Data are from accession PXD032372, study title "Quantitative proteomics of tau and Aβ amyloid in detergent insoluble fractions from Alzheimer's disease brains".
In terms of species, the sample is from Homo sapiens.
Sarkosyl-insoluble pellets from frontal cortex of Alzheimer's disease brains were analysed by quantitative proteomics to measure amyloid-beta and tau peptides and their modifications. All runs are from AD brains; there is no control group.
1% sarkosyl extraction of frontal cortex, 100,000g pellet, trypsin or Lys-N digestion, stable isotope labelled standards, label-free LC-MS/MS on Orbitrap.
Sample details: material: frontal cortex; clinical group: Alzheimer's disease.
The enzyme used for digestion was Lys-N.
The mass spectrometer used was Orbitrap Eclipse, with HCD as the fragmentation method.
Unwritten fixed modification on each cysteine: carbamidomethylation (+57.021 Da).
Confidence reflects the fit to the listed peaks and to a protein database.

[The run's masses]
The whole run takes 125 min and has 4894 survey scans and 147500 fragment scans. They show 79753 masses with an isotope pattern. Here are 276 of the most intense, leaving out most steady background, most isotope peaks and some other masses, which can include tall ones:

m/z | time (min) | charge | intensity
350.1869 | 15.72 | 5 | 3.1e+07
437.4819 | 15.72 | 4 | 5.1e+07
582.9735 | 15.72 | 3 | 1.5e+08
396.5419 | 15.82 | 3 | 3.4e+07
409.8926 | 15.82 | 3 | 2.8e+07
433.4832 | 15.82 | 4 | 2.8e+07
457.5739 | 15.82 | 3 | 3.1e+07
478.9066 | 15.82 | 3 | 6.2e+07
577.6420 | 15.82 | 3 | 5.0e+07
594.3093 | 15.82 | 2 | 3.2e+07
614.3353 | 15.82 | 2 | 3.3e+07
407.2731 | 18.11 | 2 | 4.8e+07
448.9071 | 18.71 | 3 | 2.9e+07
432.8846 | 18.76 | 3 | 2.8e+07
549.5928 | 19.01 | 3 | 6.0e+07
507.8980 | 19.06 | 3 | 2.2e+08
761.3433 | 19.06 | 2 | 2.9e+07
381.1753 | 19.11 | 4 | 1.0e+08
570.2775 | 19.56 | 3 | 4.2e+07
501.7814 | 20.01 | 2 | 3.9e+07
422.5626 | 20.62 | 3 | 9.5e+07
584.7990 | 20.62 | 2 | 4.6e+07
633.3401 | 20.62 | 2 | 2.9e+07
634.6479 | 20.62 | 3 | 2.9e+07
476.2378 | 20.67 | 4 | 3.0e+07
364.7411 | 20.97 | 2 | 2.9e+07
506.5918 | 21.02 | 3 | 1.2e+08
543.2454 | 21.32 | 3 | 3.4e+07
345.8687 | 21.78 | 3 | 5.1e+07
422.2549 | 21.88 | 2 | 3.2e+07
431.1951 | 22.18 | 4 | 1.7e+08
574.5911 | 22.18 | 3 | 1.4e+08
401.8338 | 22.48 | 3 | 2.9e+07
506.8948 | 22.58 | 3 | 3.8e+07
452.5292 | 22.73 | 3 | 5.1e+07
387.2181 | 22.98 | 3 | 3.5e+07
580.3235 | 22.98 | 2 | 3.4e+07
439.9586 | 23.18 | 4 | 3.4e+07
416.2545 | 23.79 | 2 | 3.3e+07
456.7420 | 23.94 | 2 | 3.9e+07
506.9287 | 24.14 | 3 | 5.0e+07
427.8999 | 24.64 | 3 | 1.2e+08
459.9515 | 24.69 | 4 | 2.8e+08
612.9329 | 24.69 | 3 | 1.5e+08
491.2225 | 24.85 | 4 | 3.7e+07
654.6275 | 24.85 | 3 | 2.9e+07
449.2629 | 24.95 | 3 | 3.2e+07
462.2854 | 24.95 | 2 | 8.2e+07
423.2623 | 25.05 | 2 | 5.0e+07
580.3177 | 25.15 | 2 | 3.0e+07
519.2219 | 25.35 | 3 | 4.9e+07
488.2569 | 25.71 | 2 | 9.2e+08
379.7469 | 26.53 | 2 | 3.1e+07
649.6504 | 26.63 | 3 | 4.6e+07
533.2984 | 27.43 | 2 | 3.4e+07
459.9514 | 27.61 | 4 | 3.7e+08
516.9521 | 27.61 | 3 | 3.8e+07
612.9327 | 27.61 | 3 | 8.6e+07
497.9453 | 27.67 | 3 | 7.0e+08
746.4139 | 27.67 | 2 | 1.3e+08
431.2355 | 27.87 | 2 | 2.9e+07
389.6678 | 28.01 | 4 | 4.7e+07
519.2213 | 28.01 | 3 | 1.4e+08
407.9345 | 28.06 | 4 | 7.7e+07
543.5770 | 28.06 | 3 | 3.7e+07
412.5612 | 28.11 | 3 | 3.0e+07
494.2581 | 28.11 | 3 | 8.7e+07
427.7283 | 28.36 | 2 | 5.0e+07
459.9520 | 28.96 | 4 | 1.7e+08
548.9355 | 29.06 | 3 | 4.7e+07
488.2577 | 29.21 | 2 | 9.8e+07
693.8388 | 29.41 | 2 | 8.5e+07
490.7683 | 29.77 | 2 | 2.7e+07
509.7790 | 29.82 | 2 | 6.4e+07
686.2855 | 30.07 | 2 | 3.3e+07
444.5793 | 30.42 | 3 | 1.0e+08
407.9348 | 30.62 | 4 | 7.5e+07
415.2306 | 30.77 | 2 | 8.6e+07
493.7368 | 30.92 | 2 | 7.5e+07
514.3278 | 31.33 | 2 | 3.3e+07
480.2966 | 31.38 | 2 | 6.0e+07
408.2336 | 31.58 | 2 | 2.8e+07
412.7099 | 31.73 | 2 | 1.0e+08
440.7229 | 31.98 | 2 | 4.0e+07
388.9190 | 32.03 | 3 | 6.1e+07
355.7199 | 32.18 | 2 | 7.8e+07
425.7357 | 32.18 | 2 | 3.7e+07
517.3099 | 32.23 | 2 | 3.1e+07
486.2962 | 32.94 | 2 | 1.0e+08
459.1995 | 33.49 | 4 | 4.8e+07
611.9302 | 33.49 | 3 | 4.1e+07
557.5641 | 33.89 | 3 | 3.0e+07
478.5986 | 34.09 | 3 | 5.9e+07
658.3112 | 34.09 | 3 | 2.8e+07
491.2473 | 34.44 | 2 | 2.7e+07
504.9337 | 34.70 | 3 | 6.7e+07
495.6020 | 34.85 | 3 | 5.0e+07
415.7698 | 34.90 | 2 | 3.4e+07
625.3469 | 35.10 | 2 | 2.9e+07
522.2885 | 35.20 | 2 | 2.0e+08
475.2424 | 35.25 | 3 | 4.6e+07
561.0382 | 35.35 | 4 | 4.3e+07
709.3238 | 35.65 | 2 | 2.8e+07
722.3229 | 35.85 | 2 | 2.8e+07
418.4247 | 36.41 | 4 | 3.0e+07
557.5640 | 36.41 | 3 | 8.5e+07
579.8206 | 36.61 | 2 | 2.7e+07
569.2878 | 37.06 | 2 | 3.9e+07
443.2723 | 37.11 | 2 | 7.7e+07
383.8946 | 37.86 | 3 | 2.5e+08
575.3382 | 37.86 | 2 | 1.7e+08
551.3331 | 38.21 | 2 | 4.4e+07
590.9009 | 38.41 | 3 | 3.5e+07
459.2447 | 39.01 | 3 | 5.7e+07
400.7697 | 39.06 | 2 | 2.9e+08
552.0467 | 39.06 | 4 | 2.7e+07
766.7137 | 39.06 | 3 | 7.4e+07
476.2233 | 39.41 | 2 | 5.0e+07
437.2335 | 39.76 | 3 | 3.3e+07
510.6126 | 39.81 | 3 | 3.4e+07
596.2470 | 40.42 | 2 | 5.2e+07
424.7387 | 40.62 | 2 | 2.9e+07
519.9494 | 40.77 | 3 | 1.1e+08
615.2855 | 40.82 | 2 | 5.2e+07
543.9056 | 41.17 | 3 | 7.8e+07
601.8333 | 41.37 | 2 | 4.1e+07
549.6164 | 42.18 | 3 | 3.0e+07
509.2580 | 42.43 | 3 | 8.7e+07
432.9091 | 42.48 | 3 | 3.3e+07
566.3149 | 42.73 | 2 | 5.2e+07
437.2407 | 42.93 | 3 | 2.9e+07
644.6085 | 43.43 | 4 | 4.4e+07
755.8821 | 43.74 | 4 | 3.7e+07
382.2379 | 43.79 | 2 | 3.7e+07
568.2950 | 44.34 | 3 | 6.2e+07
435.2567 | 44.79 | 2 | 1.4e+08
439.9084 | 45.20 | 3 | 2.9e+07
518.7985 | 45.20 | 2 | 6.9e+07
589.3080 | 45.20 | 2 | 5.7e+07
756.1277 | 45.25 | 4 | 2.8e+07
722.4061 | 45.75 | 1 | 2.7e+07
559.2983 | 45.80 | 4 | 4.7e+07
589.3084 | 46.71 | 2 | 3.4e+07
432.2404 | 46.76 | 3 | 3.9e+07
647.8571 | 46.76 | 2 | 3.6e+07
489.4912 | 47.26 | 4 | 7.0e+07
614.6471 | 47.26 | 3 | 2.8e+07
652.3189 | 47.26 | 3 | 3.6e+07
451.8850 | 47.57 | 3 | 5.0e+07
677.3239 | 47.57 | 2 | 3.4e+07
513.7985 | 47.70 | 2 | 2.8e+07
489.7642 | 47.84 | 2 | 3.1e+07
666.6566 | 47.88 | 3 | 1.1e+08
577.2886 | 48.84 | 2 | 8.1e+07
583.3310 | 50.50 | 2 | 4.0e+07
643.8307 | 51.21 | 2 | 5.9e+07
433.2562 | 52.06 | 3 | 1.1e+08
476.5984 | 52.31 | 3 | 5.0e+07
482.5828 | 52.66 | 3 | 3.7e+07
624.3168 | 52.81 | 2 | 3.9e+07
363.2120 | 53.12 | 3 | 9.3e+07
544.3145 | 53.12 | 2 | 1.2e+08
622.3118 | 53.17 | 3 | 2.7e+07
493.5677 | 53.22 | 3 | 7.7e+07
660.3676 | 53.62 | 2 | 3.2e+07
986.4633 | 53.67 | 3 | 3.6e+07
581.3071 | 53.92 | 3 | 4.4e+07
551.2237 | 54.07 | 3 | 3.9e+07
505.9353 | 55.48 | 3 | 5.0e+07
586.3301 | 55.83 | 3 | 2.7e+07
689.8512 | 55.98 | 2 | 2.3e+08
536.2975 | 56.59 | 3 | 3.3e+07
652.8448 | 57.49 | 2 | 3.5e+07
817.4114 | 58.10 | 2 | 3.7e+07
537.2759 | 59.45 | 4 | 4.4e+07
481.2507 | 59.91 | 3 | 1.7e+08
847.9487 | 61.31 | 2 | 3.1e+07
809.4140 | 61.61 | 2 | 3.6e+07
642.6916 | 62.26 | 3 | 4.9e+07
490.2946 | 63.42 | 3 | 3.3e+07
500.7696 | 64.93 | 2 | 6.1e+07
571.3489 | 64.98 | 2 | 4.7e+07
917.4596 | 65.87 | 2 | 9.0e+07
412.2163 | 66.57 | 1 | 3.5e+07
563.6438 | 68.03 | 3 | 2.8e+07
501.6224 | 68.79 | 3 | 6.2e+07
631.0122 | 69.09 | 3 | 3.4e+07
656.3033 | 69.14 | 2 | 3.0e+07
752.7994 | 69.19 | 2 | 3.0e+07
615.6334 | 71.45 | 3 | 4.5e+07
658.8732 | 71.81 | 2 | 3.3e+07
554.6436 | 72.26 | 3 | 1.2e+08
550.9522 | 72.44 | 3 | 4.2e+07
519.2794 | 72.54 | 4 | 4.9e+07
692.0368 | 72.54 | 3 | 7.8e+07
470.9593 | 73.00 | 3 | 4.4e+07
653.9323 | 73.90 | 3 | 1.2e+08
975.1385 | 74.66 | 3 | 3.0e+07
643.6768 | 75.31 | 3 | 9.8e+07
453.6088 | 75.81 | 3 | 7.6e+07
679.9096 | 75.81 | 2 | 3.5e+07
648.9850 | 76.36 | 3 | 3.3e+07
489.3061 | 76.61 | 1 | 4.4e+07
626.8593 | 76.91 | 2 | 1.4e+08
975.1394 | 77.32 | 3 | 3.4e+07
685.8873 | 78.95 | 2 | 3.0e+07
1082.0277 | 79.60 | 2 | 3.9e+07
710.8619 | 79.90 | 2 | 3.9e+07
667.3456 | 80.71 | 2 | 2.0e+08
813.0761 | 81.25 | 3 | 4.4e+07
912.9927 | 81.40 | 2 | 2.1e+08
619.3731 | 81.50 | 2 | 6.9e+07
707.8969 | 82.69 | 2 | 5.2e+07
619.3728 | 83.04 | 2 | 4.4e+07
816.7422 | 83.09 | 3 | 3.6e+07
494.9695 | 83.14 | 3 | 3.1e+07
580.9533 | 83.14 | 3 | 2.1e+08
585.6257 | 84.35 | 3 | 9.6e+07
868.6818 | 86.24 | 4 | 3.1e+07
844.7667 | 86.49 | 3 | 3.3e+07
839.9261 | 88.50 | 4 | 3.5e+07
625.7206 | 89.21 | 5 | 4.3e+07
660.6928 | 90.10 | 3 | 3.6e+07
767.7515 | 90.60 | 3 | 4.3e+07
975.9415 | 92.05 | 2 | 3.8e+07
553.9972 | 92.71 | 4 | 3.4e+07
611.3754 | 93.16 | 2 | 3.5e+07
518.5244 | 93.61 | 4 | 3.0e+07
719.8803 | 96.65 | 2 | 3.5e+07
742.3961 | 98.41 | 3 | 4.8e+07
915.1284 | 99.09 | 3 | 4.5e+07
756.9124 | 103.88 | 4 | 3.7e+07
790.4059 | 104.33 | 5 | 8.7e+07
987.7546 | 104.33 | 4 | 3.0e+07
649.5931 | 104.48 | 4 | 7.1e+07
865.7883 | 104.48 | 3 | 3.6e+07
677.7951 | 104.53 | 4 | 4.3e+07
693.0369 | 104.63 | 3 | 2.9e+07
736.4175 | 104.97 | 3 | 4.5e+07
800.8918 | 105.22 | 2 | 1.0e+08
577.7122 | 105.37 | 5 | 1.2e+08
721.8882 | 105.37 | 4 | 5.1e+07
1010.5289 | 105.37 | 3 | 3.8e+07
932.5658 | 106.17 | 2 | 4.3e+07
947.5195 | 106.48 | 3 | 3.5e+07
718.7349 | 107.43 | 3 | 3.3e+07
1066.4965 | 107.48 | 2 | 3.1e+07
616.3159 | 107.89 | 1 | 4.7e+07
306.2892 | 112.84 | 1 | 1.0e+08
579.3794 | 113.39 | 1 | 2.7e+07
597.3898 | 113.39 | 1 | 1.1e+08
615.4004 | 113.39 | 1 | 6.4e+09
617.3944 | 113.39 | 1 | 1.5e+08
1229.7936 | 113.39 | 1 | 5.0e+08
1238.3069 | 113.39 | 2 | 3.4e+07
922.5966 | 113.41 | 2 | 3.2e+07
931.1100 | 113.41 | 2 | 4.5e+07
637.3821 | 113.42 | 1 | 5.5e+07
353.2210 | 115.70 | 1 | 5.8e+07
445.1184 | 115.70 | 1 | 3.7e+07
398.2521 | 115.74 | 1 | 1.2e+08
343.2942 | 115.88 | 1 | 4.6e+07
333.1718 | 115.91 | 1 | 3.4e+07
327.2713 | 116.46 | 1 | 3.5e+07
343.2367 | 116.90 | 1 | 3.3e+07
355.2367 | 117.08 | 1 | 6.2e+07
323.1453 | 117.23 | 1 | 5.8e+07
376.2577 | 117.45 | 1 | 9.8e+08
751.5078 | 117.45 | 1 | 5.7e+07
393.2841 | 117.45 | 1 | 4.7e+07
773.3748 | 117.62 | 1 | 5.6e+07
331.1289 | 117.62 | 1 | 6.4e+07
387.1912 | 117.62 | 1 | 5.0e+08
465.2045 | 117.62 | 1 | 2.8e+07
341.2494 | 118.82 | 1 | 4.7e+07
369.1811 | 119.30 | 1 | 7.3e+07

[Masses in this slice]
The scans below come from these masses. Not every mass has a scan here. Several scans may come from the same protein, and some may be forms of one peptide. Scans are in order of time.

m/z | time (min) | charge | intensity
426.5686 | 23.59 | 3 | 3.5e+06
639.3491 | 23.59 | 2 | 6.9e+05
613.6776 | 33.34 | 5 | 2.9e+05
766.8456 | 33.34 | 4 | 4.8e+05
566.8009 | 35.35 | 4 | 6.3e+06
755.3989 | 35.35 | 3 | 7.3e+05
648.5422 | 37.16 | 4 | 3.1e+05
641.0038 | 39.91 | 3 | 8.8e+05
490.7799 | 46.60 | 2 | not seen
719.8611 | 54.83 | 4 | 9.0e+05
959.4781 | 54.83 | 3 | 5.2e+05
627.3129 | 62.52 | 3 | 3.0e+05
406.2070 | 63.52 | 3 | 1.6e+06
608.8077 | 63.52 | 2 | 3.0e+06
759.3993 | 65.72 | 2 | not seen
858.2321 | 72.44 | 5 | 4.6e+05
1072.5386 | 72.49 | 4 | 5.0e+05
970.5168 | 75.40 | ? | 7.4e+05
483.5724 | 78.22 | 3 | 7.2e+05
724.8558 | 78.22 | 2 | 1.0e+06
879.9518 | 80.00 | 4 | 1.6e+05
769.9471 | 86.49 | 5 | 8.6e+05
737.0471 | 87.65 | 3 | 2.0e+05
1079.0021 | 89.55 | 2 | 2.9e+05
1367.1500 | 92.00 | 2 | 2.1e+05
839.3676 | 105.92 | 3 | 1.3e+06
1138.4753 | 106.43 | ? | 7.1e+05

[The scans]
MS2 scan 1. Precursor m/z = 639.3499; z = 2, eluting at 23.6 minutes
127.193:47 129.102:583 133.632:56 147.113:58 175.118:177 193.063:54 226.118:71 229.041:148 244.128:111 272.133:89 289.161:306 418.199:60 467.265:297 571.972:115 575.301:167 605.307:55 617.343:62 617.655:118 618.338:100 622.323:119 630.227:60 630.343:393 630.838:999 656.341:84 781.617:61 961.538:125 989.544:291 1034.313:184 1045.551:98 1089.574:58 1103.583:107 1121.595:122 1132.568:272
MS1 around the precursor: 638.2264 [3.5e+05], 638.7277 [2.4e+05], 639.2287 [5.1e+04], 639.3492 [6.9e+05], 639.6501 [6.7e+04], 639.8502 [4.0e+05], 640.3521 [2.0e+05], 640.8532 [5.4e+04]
Proposed peptide: KSEFLVRENR, firm
From: Transcriptional activator protein Pur-alpha (PURA, Q00577) (or a close relative)
Annotation: precursor-NH3^2 at 630.84, precursor-H2O^2 at 630.34, y(2) at 289.16, y(7)^2 at 467.27, b(8) at 989.54, y(9)-NH3 at 1132.57, y(1) at 175.12, y(9)^2 at 575.30, a(8) at 961.54, b(9) at 1103.58, y(8)-NH3 at 1045.55, y(2)-NH3 at 272.13, y(5)-NH3 at 656.34, y(3) at 418.20

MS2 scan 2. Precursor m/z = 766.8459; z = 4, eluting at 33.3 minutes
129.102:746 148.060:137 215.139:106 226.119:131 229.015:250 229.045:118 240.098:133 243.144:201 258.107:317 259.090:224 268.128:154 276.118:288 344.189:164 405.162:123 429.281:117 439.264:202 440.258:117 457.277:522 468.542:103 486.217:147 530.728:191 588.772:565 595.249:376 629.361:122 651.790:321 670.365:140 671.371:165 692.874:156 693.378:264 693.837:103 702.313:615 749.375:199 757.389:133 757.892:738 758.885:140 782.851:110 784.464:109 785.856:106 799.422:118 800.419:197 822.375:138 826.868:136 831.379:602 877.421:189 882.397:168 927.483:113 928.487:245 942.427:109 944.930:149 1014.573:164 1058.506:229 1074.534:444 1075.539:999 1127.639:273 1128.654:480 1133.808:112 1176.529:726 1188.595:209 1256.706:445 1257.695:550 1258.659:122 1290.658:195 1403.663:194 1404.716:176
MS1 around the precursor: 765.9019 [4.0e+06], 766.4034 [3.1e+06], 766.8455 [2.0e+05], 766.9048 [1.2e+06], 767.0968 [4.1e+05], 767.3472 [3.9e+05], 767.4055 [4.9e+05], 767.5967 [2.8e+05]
Proposed peptide: KM[Oxidation]EFHDQQELTPSTAEPSDQKEKESE, good
From: Microtubule-associated protein 2 (MAP2, P11137)
Annotation: y(10) at 1176.53, b(11)^2 at 702.31, y(15)^2 at 831.38, y(10)^2 at 588.77, b(9)^2 at 595.25, b(10)^2 at 651.79, y(6) at 749.38, b(8)^2 at 530.73, y(7) at 877.42, b(16)^2 at 944.93, internal-PSTAE at 486.22, y(15)-H2O^2 at 822.38, y(1) at 148.06, y(14)^2 at 782.85, b(13)-NH3^2 at 785.86, b(11)^3 at 468.54

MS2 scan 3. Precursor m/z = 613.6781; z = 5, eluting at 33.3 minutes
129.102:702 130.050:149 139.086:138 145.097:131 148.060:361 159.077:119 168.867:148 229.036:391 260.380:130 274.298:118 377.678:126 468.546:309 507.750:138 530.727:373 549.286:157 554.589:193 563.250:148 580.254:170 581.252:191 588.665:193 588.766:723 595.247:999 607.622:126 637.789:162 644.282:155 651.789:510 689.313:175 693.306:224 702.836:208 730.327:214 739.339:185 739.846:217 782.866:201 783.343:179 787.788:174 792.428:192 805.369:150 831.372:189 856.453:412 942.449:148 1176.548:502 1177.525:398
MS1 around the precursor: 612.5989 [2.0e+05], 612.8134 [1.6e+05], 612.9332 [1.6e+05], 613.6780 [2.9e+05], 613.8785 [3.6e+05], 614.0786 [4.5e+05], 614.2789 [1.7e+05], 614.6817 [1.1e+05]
The same neutral mass as scan 2, at another charge and at about the same time. Recurring here: that scan's b(9)^2, b(10)^2, b(11)^3, y(1), y(10), y(10)^2, y(14)^2 and y(15)^2.
Proposed peptide: KM[Oxidation]EFHDQQELTPSTAEPSDQKEKESE, good
From: Microtubule-associated protein 2 (MAP2, P11137)
Annotation: b(9)^2 at 595.25, y(10)^2 at 588.77, b(10)^2 at 651.79, y(10) at 1176.55, b(8)^2 at 530.73, y(1) at 148.06, b(11)^3 at 468.55, b(11)-H2O^2 at 693.31, y(13)^2+i at 739.85, y(13)-H2O^2 at 730.33, y(14)^2 at 782.87, y(15)^3 at 554.59, y(15)^2 at 831.37, y(13)^2 at 739.34, b(5) at 689.31, y(10)-NH3^2 at 580.25, y(11)-H2O^2 at 644.28, y(1)-H2O at 130.05

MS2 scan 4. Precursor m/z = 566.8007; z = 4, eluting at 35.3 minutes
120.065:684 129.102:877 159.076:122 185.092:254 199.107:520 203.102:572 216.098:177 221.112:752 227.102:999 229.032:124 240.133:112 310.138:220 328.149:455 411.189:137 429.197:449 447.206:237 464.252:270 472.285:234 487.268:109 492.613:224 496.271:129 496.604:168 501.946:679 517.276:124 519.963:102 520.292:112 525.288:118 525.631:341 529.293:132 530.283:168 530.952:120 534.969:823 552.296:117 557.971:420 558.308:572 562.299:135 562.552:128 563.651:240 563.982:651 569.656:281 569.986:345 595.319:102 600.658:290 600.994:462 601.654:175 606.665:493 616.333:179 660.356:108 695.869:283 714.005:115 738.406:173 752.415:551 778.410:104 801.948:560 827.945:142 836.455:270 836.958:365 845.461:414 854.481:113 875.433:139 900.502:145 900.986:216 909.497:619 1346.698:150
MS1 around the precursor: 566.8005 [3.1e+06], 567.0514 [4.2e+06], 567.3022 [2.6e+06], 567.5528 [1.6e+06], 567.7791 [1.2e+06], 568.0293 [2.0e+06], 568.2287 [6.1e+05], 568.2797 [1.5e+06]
Proposed peptide: KQSKPGEDLKHAALVSQPETT, good
From: Microtubule-associated protein 2 (MAP2, P11137)
Annotation: internal-PE at 227.10, b(15)^3 at 534.97, y(2) at 221.11, y(1) at 120.07, b(14)^3 at 501.95, b(16)^3 at 563.98, b(17)^2 at 909.50, y(2)-H2O at 203.10, b(15)^2 at 801.95, b(14)^2 at 752.42, internal-PE-CO at 199.11, b(17)^3 at 606.67, internal-PET at 328.15, y(4)-H2O at 429.20, b(16)^2 at 845.46, b(16)-NH3^2 at 836.96, b(13)^2 at 695.87, b(13)^3 at 464.25, b(16)-H2O^2 at 836.46, y(4) at 447.21, b(4) at 472.29, internal-PET-H2O at 310.14, b(17)-NH3^2 at 900.99, internal-QS at 216.10, precursor-H2O^4 at 562.30, precursor-H2O^4+i at 562.55, b(2)-NH3 at 240.13, b(12)^2 at 660.36

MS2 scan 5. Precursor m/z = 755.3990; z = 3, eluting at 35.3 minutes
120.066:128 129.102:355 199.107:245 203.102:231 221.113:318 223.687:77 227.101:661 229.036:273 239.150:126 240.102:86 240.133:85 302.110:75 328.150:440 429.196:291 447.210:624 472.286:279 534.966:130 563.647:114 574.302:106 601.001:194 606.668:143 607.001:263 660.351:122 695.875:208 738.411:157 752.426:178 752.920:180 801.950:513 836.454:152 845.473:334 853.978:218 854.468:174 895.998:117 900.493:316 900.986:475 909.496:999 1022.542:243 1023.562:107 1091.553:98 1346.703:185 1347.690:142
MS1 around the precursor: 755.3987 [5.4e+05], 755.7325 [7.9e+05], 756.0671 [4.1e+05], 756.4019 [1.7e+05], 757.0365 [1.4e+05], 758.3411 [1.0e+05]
The same neutral mass as scan 4, in a different charge state and at about the same time. Shared peaks include that scan's b(13)^2, b(14)^2, b(15)^2, b(16)^2, b(17)^2, y(1), y(2) and y(4).
Proposed peptide: KQSKPGEDLKHAALVSQPETT, good
From: Microtubule-associated protein 2 (MAP2, P11137)
Annotation: b(17)^2 at 909.50, internal-PE at 227.10, y(4) at 447.21, b(15)^2 at 801.95, b(17)-NH3^2 at 900.99, internal-PET at 328.15, b(16)^2 at 845.47, y(2) at 221.11, b(17)-H2O^2 at 900.49, y(4)-H2O at 429.20, b(4) at 472.29, internal-PE-CO at 199.11, b(19)^2 at 1022.54, y(2)-H2O at 203.10, b(13)^2 at 695.88, b(14)^2 at 752.43, b(16)-H2O^2 at 836.45, y(1) at 120.07, b(2)-H2O at 239.15, b(12)^2 at 660.35, b(2)-NH3 at 240.13

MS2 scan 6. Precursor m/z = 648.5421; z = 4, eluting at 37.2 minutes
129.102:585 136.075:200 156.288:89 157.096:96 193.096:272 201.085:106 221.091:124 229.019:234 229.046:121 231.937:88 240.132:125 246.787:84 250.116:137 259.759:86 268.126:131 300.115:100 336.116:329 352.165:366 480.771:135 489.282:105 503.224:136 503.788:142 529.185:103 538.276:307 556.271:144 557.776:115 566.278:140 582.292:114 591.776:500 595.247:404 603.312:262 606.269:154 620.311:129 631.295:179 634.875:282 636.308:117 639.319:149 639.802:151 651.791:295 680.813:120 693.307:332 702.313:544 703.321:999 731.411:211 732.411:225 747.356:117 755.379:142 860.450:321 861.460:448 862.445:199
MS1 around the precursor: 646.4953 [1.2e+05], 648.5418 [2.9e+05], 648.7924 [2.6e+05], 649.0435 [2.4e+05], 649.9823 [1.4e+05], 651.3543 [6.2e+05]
Compared with scan 3, this peptide measures about 473.21 Da lighter. Recurring here: that scan's b(9)^2 and b(10)^2. Moved by the same mass, divided by the ion's charge: scan 3's y(10) to 703.32 (y(6) here), y(10)^2 to 352.17 (y(6)^2 here).
Proposed peptide: KM[Oxidation]EFHDQQELTPSTAEPSDQKE, tentative
From: Microtubule-associated protein 2 (MAP2, P11137), if the peptide is right
Annotation: y(6) at 703.32, b(11)^2 at 702.31, b(9)^2 at 595.25, y(6)^2 at 352.17, b(11)-H2O^2 at 693.31, b(10)^2 at 651.79, y(5) at 606.27, internal-PSDQK at 556.27, internal-PSD at 300.12

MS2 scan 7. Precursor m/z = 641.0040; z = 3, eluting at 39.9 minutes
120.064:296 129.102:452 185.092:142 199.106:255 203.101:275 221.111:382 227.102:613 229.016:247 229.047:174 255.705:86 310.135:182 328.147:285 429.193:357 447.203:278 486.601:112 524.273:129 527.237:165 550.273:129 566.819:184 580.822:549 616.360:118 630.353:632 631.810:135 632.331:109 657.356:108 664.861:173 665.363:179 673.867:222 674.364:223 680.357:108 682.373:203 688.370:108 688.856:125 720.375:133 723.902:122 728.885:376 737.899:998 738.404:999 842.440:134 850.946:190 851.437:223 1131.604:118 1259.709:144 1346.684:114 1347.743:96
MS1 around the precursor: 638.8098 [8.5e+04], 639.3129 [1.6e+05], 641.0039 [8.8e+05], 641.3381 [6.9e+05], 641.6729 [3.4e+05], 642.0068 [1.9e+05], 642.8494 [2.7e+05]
Compared with scan 4, the neutral mass is about 343.18 Da lighter. Shared peaks include that scan's y(1), y(2) and y(4). Moved by the same mass, divided by the ion's charge: scan 4's b(13)^2 to 524.27 (b(10)^2 here), b(14)^2 to 580.82 (b(11)^2 here), b(15)^2 to 630.35 (b(12)^2 here), b(16)^2 to 673.87 (b(13)^2 here), b(17)^2 to 737.90 (b(14)^2 here).
Proposed peptide: KPGEDLKHAALVSQPETT, good
From: Microtubule-associated protein 2 (MAP2, P11137)
Annotation: b(14)^2+i at 738.40, b(14)^2 at 737.90, b(12)^2 at 630.35, internal-PE at 227.10, b(11)^2 at 580.82, y(2) at 221.11, b(14)-H2O^2 at 728.89, y(4)-H2O at 429.19, y(1) at 120.06, internal-PET at 328.15, y(4) at 447.20, y(2)-H2O at 203.10, internal-PE-CO at 199.11, b(13)^2+i at 674.36, b(13)^2 at 673.87, b(16)^2 at 850.95, internal-PET-H2O at 310.14, b(13)-NH3^2 at 665.36, b(13)-H2O^2 at 664.86, b(5) at 527.24, b(12) at 1259.71, b(16)-NH3^2 at 842.44, b(10)^2 at 524.27, y(12)-H2O^2 at 632.33

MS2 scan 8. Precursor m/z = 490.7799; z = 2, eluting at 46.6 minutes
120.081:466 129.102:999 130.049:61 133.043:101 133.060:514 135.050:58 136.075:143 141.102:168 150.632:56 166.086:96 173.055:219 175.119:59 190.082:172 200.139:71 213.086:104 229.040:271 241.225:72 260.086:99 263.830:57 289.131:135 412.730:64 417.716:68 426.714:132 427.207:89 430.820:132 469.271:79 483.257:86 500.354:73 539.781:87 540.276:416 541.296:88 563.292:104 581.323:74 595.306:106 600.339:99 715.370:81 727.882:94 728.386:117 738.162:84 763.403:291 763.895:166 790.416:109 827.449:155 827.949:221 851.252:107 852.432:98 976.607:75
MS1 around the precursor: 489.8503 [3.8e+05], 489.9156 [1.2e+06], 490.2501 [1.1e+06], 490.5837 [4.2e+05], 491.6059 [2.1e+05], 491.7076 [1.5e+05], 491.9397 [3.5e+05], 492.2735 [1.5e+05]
Proposed peptide: unknown

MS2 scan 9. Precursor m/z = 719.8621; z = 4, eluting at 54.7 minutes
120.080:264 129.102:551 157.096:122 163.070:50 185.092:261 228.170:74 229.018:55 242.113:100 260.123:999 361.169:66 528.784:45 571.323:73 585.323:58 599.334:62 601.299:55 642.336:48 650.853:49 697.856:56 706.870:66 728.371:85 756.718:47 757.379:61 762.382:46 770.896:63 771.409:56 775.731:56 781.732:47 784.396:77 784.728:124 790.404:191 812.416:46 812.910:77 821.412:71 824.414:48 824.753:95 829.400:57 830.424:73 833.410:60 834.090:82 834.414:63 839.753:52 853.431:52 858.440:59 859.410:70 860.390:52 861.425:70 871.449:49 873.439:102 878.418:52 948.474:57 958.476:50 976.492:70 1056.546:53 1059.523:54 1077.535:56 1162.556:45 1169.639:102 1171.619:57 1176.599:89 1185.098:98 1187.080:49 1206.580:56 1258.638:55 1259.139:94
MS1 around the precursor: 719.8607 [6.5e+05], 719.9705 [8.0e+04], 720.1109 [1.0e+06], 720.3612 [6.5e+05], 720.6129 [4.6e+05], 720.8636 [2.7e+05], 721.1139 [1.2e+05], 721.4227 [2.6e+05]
Proposed peptide: KVLEEEKEAINQETVQQRDTFTPSG, firm
From: Microtubule-associated protein 2 (MAP2, P11137)
Annotation: y(3) at 260.12, Imm-F at 120.08, internal-PS at 185.09, b(20)^3 at 790.40, internal-PS-CO at 157.10, b(10) at 1169.64, y(3)-H2O at 242.11, b(20)^2 at 1185.10, b(21)^2+i at 1259.14, b(20)-NH3^2 at 1176.60, b(6) at 728.37, b(14)-NH3^2 at 812.91, b(2) at 228.17, b(14)^2 at 821.41, y(4) at 361.17, b(13)^2 at 770.90, b(5) at 599.33, b(10)^2 at 585.32, b(12)-NH3^2 at 697.86, b(21)^2 at 1258.64, b(9) at 1056.55, y(2) at 163.07, b(11)^2 at 642.34, b(19)^3 at 756.72, b(14)-H2O^2 at 812.42, b(13)-NH3^2 at 762.38, b(9)^2 at 528.78

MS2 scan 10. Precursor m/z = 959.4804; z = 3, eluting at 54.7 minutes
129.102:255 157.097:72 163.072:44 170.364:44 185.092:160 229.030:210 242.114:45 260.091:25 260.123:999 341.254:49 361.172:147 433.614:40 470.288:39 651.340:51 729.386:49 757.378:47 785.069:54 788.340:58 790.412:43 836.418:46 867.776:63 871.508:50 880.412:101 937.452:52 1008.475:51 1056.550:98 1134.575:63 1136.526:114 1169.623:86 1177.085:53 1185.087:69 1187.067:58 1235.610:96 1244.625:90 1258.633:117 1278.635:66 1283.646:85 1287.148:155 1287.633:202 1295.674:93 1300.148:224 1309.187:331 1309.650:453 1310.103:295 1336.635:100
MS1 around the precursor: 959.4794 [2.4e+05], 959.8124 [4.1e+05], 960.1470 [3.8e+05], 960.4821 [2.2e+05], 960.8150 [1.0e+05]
Same neutral mass as scan 9, at another charge and at about the same time. Shared peaks include scan 9's b(9), b(10), b(20)^2, b(21)^2, y(2), y(3) and y(4).
Proposed peptide: KVLEEEKEAINQETVQQRDTFTPSG, firm
From: Microtubule-associated protein 2 (MAP2, P11137)
Annotation: y(3) at 260.12, b(22)-H2O^2 at 1300.15, internal-PS at 185.09, y(4) at 361.17, b(21)^2 at 1258.63, y(10) at 1136.53, y(8) at 880.41, y(12) at 1336.64, b(9) at 1056.55, y(11) at 1235.61, b(10) at 1169.62, internal-PS-CO at 157.10, b(20)^2 at 1185.09, b(19)^2 at 1134.58, y(17)-H2O^2 at 937.45, y(9) at 1008.48, b(3) at 341.25, y(3)-H2O at 242.11, y(2) at 163.07, b(4) at 470.29

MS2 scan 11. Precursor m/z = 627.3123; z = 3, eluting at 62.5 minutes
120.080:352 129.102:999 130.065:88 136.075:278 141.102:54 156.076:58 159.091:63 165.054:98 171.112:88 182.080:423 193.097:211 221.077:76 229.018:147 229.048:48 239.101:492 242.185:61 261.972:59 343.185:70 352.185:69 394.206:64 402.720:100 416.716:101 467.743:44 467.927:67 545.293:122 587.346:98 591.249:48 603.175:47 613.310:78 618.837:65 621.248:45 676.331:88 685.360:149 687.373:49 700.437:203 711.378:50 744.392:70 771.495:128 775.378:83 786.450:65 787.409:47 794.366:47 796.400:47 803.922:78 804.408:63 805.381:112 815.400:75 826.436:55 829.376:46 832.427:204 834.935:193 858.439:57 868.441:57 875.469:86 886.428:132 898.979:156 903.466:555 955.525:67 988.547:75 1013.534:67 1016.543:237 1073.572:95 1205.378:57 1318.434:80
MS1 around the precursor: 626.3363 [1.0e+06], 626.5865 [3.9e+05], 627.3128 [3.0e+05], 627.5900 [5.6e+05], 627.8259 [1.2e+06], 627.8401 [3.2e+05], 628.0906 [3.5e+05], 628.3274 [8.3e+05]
Proposed peptide: KEQKDWFIEMPTEAK, good
From: Microtubule-associated protein 2 (MAP2, P11137)
Annotation: y(1)-H2O at 129.10, Imm-F at 120.08, y(5) at 545.29, y(7) at 805.38, y(6) at 676.33, b(6) at 815.40, Imm-W at 159.09, a(6) at 787.41
Apparently also in the isolation window: KLSQNNFALGY, charge 2, m/z 627.83; its peaks: y(1) at 182.08, y(2) at 239.10, b(2) at 242.19, y(3) at 352.19, b(6) at 685.36, b(7) at 832.43, b(8) at 903.47, b(10) at 1073.57

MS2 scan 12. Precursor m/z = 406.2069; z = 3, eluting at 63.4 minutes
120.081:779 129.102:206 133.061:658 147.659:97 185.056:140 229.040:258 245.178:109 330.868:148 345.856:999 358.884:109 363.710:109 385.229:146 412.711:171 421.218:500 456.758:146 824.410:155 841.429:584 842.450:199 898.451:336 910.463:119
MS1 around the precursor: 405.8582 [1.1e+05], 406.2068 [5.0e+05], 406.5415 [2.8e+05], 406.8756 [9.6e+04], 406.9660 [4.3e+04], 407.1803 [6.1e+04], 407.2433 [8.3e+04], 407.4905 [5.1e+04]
Proposed peptide: KRFFFDVGSN, good
From: Transcriptional activator protein Pur-alpha (PURA, Q00577)
Annotation: Imm-F at 120.08, y(1) at 133.06, b(6) at 841.43, b(6)^2 at 421.22, b(6)-NH3^2 at 412.71, b(6)-NH3 at 824.41, b(5)^2 at 363.71

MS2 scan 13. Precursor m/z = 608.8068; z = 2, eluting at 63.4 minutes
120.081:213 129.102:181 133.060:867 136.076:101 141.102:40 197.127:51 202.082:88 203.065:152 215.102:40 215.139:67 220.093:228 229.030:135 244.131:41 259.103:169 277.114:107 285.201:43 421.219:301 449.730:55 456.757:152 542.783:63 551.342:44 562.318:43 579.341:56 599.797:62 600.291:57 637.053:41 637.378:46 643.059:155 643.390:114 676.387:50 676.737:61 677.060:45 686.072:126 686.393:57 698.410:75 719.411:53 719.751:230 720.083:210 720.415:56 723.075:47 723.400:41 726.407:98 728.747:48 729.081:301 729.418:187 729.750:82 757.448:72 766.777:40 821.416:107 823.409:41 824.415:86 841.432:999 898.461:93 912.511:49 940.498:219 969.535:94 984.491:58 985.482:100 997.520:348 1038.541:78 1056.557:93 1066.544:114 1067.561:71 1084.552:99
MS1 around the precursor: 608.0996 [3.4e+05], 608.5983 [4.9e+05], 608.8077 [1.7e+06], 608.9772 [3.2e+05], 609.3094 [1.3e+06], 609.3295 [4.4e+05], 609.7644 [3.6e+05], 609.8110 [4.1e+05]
Same neutral mass as scan 12, in a different charge state and at about the same time. Shared peaks include scan 12's b(6), b(6)^2 and y(1).
Proposed peptide: KRFFFDVGSN, firm
From: Transcriptional activator protein Pur-alpha (PURA, Q00577)
Annotation: b(6) at 841.43, y(1) at 133.06, b(8) at 997.52, b(6)^2 at 421.22, y(2) at 220.09, b(7) at 940.50, Imm-F at 120.08, y(3)-H2O at 259.10, y(2)-NH3 at 203.07, b(9)-H2O at 1066.54, y(3) at 277.11, b(9) at 1084.55, b(5) at 726.41, a(9) at 1056.56, y(2)-H2O at 202.08, b(6)-NH3 at 824.42, a(5) at 698.41, b(9)^2 at 542.78, precursor-H2O^2 at 599.80, precursor-NH3^2 at 600.29, b(4) at 579.34, a(7) at 912.51, a(4) at 551.34, b(2) at 285.20, b(4)-NH3 at 562.32, internal-DV at 215.10

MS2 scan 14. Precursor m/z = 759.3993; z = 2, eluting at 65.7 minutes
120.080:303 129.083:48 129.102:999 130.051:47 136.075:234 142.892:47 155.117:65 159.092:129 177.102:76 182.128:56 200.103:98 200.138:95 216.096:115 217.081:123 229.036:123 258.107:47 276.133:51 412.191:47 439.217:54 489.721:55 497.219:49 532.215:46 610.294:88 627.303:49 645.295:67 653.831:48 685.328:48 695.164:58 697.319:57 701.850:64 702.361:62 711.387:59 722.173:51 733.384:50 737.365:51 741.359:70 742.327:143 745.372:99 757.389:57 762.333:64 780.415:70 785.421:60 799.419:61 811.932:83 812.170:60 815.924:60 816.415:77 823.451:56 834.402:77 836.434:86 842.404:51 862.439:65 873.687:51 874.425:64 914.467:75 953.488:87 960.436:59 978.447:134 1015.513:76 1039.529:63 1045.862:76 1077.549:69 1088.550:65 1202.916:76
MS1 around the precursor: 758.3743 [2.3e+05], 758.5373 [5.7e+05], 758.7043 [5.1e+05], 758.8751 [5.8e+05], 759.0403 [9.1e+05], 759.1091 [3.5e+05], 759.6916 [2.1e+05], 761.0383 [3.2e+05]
Proposed peptide: none found

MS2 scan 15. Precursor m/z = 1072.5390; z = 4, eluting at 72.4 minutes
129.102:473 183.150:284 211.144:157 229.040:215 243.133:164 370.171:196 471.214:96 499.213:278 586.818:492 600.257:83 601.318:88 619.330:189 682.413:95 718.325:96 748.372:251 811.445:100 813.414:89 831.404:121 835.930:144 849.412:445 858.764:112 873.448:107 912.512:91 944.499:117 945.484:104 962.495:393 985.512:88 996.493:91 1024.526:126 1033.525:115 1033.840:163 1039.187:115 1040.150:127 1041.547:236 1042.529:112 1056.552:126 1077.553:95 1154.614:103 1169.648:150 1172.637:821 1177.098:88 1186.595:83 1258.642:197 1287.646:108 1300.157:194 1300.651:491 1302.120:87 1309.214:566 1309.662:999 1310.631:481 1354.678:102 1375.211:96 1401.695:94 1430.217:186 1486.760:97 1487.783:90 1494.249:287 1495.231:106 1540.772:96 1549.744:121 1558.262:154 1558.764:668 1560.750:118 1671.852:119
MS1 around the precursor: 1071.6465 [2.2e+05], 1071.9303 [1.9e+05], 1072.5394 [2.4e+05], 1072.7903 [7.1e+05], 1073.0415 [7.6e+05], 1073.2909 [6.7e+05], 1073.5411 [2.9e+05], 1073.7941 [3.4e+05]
Relative to scan 10, this peptide measures about 1410.71 Da heavier. Shared peaks include that scan's b(9), b(10) and b(21)^2.
Proposed peptide: KVLEEEKEAINQETVQQRDTFTPSGQEPILTEKETEL, good
From: Microtubule-associated protein 2 (MAP2, P11137)
Annotation: y(10) at 1172.64, y(10)^2 at 586.82, b(22)-NH3^2 at 1300.65, y(7) at 849.41, y(8) at 962.50, y(26)-NH3^2 at 1494.25, internal-PSGQE at 499.21, y(6) at 748.37, b(21)^2 at 1258.64, internal-PSGQ at 370.17, b(22)-H2O^2 at 1300.16, y(5) at 619.33, y(25)-NH3^2 at 1430.22, y(2)-H2O at 243.13, b(2)-NH3 at 211.14, b(27)^2 at 1558.26, b(10) at 1169.65, y(15)^2 at 835.93, b(9) at 1056.55, y(7)-H2O at 831.40, b(27)-NH3^2 at 1549.74, y(8)-H2O at 944.50, b(27)^3 at 1039.19, y(8)-NH3 at 945.48, y(10)-H2O at 1154.61, y(13) at 1486.76, b(13) at 1540.77, internal-PILTEK at 682.41, y(5)-H2O at 601.32, b(8) at 985.51

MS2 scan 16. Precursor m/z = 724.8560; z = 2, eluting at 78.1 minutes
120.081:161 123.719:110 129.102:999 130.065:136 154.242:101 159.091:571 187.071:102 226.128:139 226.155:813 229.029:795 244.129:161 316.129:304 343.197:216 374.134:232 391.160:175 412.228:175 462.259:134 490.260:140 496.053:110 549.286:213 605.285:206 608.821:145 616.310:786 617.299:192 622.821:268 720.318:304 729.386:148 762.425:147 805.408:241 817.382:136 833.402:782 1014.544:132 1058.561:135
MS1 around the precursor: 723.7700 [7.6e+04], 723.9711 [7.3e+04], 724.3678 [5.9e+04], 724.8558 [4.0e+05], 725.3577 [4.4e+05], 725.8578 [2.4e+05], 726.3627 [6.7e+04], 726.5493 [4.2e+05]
Proposed peptide: KDVFDDIPKWEG, firm
From: Microtubule-associated protein 2 (MAP2, P11137)
Annotation: internal-PK at 226.16, y(5) at 616.31, b(7) at 833.40, Imm-W at 159.09, internal-WE at 316.13, b(6) at 720.32, b(10)^2 at 622.82, a(7) at 805.41, b(3) at 343.20, b(5) at 605.29, y(3) at 391.16, Imm-F at 120.08, b(2) at 244.13, y(6) at 729.39, b(4) at 490.26, b(9) at 1058.56, y(2)-H2O at 187.07

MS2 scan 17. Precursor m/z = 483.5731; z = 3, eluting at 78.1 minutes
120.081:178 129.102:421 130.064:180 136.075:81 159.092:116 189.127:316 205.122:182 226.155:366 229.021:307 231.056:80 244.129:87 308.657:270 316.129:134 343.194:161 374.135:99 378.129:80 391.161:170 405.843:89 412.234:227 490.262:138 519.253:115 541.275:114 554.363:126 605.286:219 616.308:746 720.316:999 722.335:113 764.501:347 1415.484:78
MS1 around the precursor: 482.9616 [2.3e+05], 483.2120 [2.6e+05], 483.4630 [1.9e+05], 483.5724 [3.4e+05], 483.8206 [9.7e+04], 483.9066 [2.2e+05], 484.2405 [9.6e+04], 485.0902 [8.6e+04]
Same neutral mass as scan 16, in a different charge state and at about the same time. Shared peaks include scan 16's b(2), b(3), b(4), b(5), b(6), y(3) and y(5).
Proposed peptide: KDVFDDIPKWEG, firm
From: Microtubule-associated protein 2 (MAP2, P11137)
Annotation: b(6) at 720.32, y(5) at 616.31, internal-PK at 226.16, y(5)^2 at 308.66, internal-PKW at 412.23, b(5) at 605.29, Imm-F at 120.08, y(3) at 391.16, b(3) at 343.19, b(4) at 490.26, internal-WE at 316.13, Imm-W at 159.09, y(4) at 519.25, internal-PKWE at 541.28, b(2) at 244.13, internal-FDD at 378.13

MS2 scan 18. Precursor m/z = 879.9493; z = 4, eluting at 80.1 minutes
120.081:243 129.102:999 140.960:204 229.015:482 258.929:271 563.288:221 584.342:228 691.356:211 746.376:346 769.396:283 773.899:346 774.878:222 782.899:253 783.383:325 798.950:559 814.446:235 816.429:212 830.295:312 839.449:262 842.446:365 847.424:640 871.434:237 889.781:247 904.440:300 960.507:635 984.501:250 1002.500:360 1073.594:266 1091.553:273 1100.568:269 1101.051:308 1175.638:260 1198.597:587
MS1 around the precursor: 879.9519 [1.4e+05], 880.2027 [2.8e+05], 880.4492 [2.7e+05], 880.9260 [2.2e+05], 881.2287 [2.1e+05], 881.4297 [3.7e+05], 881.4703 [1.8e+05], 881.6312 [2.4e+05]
Proposed peptide: KNEIVTETSPFAPAFLQPDDKKSLQQTSGPATA, tentative
From: Microtubule-associated protein 2 (MAP2, P11137), if the peptide is right
Annotation: b(9) at 1002.50, y(15)^2 at 773.90, b(20)^2 at 1101.05, y(21)-H2O^2 at 1091.55, y(21)^2 at 1100.57, b(9)-H2O at 984.50, Imm-F at 120.08, b(7) at 814.45, b(5) at 584.34

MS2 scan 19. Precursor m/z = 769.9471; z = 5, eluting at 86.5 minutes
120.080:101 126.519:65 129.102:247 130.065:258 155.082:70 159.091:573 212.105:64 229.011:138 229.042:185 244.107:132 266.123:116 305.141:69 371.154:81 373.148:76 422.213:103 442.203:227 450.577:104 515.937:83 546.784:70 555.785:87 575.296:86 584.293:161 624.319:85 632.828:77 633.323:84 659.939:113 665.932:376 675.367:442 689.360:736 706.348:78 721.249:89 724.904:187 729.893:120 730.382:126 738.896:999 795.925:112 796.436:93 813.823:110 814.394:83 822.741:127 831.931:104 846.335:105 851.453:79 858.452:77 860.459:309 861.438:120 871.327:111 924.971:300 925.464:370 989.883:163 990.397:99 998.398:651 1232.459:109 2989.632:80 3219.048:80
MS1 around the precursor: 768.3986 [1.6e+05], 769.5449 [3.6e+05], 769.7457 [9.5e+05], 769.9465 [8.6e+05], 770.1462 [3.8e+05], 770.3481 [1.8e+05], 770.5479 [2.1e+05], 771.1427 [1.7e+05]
Proposed peptide: unidentified

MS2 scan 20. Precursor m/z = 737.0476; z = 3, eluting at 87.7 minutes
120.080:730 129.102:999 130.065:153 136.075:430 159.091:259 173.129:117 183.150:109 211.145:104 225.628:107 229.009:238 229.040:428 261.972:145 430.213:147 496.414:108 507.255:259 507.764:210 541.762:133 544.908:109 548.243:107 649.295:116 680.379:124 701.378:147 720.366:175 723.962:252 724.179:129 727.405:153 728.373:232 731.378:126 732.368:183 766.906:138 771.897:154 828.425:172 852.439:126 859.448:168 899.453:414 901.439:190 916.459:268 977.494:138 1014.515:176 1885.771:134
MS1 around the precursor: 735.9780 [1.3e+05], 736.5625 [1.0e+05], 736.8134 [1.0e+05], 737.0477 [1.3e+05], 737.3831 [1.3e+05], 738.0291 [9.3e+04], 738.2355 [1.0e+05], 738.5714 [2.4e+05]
Proposed peptide: KDEWGLVAPISPGPLTPM[Oxidation]RE, good
From: Microtubule-associated protein 2 (MAP2, P11137)
Annotation: b(8) at 899.45, y(8) at 916.46, Imm-W at 159.09, y(9)^2 at 507.26, y(14)-NH3^2 at 732.37, b(7) at 828.43, y(7) at 859.45, y(7)^2 at 430.21, y(10)-H2O^2 at 541.76, precursor-NH3^3 at 731.38, y(5) at 649.30, y(4) at 548.24

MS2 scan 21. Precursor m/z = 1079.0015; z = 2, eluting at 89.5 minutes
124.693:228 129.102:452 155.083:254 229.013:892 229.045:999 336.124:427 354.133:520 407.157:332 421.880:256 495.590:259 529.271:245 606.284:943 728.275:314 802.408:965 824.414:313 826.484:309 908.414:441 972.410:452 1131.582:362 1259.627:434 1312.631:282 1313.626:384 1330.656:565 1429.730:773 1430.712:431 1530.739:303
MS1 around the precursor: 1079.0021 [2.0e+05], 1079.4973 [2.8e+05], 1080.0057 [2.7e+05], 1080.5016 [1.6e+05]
Proposed peptide: KQDSFPVSLEQAVTDSAM[Oxidation]TS, good
From: Microtubule-associated protein 2 (MAP2, P11137)
Annotation: b(7) at 802.41, b(5) at 606.28, b(13) at 1429.73, b(12) at 1330.66, y(3) at 354.13, b(11) at 1259.63, y(3)-H2O at 336.12, b(12)-NH3 at 1313.63, y(4)-H2O at 407.16, y(7) at 728.28

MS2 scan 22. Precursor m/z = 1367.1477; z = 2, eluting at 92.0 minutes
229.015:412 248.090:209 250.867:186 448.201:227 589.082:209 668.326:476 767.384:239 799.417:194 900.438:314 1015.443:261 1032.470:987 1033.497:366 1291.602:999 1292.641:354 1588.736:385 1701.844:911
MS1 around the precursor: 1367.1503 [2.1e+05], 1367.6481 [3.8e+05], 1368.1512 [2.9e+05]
Proposed peptide: KLIDDYGVEEEPAELPEGTSLTVDN, tentative
From: Transcriptional activator protein Pur-alpha (PURA, Q00577), if the peptide is right
Annotation: b(11) at 1291.60, y(10) at 1032.47, b(15) at 1701.84, b(14) at 1588.74, y(10)-NH3 at 1015.44, y(4) at 448.20, y(2) at 248.09

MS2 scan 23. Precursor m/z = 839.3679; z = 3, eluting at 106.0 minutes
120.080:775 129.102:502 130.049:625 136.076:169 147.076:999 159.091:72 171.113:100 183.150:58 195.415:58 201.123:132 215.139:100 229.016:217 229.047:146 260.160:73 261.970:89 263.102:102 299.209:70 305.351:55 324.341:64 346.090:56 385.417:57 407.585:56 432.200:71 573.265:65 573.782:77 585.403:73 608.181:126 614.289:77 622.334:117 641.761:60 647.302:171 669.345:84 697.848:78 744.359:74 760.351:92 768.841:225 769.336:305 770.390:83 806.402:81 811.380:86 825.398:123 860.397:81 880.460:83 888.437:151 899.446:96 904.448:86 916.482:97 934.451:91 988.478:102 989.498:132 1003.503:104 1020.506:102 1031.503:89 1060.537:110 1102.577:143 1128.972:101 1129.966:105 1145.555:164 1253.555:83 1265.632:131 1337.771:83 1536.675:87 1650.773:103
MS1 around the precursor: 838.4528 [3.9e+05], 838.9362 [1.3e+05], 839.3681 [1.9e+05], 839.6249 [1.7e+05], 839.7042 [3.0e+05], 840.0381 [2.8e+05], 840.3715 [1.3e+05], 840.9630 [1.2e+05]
Proposed peptide: KAVHADFFNDFEDLFDDDDIQ, good
From: COP9 signalosome complex subunit 9 (COPS9, Q8WXC6)
Annotation: y(1) at 147.08, Imm-F at 120.08, y(1)-NH3 at 130.05, b(13)^2+i at 769.34, b(13)^2 at 768.84, b(10) at 1145.56, b(14)^2 at 825.40, b(6) at 622.33, internal-DF at 263.10, b(19)^2 at 1128.97, internal-AV at 171.11, b(8) at 916.48, b(8)-NH3 at 899.45, b(13) at 1536.68, y(2) at 260.16, b(3) at 299.21, b(10)^2 at 573.27, internal-DDD at 346.09

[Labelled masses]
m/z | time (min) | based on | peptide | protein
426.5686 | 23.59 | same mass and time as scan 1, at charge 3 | KSEFLVRENR | PURA (or a close relative)
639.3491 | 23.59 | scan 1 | KSEFLVRENR | PURA (or a close relative)
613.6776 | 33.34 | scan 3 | KM[Oxidation]EFHDQQELTPSTAEPSDQKEKESE | MAP2
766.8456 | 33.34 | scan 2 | KM[Oxidation]EFHDQQELTPSTAEPSDQKEKESE | MAP2
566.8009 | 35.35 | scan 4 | KQSKPGEDLKHAALVSQPETT | MAP2
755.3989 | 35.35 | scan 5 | KQSKPGEDLKHAALVSQPETT | MAP2
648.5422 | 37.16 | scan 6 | KM[Oxidation]EFHDQQELTPSTAEPSDQKE (uncertain) | MAP2, if the peptide is right
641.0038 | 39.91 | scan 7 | KPGEDLKHAALVSQPETT | MAP2
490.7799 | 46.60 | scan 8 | unlabelled | -
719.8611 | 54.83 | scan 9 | KVLEEEKEAINQETVQQRDTFTPSG | MAP2
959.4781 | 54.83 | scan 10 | KVLEEEKEAINQETVQQRDTFTPSG | MAP2
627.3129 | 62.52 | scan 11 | KEQKDWFIEMPTEAK | MAP2
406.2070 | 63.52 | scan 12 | KRFFFDVGSN | PURA
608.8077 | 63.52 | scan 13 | KRFFFDVGSN | PURA
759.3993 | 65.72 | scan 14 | unlabelled | -
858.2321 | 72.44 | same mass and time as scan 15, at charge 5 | KVLEEEKEAINQETVQQRDTFTPSGQEPILTEKETEL | MAP2
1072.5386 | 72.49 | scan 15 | KVLEEEKEAINQETVQQRDTFTPSGQEPILTEKETEL | MAP2
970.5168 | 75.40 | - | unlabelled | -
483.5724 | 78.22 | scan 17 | KDVFDDIPKWEG | MAP2
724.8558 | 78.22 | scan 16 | KDVFDDIPKWEG | MAP2
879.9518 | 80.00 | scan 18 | KNEIVTETSPFAPAFLQPDDKKSLQQTSGPATA (uncertain) | MAP2, if the peptide is right
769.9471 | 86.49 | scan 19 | unlabelled | -
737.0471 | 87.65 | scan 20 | KDEWGLVAPISPGPLTPM[Oxidation]RE | MAP2
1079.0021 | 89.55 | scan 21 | KQDSFPVSLEQAVTDSAM[Oxidation]TS | MAP2
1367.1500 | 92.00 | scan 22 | KLIDDYGVEEEPAELPEGTSLTVDN (uncertain) | PURA, if the peptide is right
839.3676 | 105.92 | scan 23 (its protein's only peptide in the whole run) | KAVHADFFNDFEDLFDDDDIQ | COPS9 (rests on one peptide)
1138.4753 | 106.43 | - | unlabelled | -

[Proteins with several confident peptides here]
- Scans 1, 12 and 13: 2 peptides of Transcriptional activator protein Pur-alpha (PURA, Q00577). These scans cover residues 144-153 and 229-238 of its 322 residues. 1 of the peptides could also come from a close relative. Scan 22 may belong here too.
- Scans 2, 3, 4, 5, 7, 9, 10, 11, 15, 16, 17, 20 and 21: 9 peptides of Microtubule-associated protein 2 (MAP2, P11137). These scans cover residues 158-204, 260-306, 406-442 and 495-514 of its 1827 residues. Scans 6 and 18 may belong here too.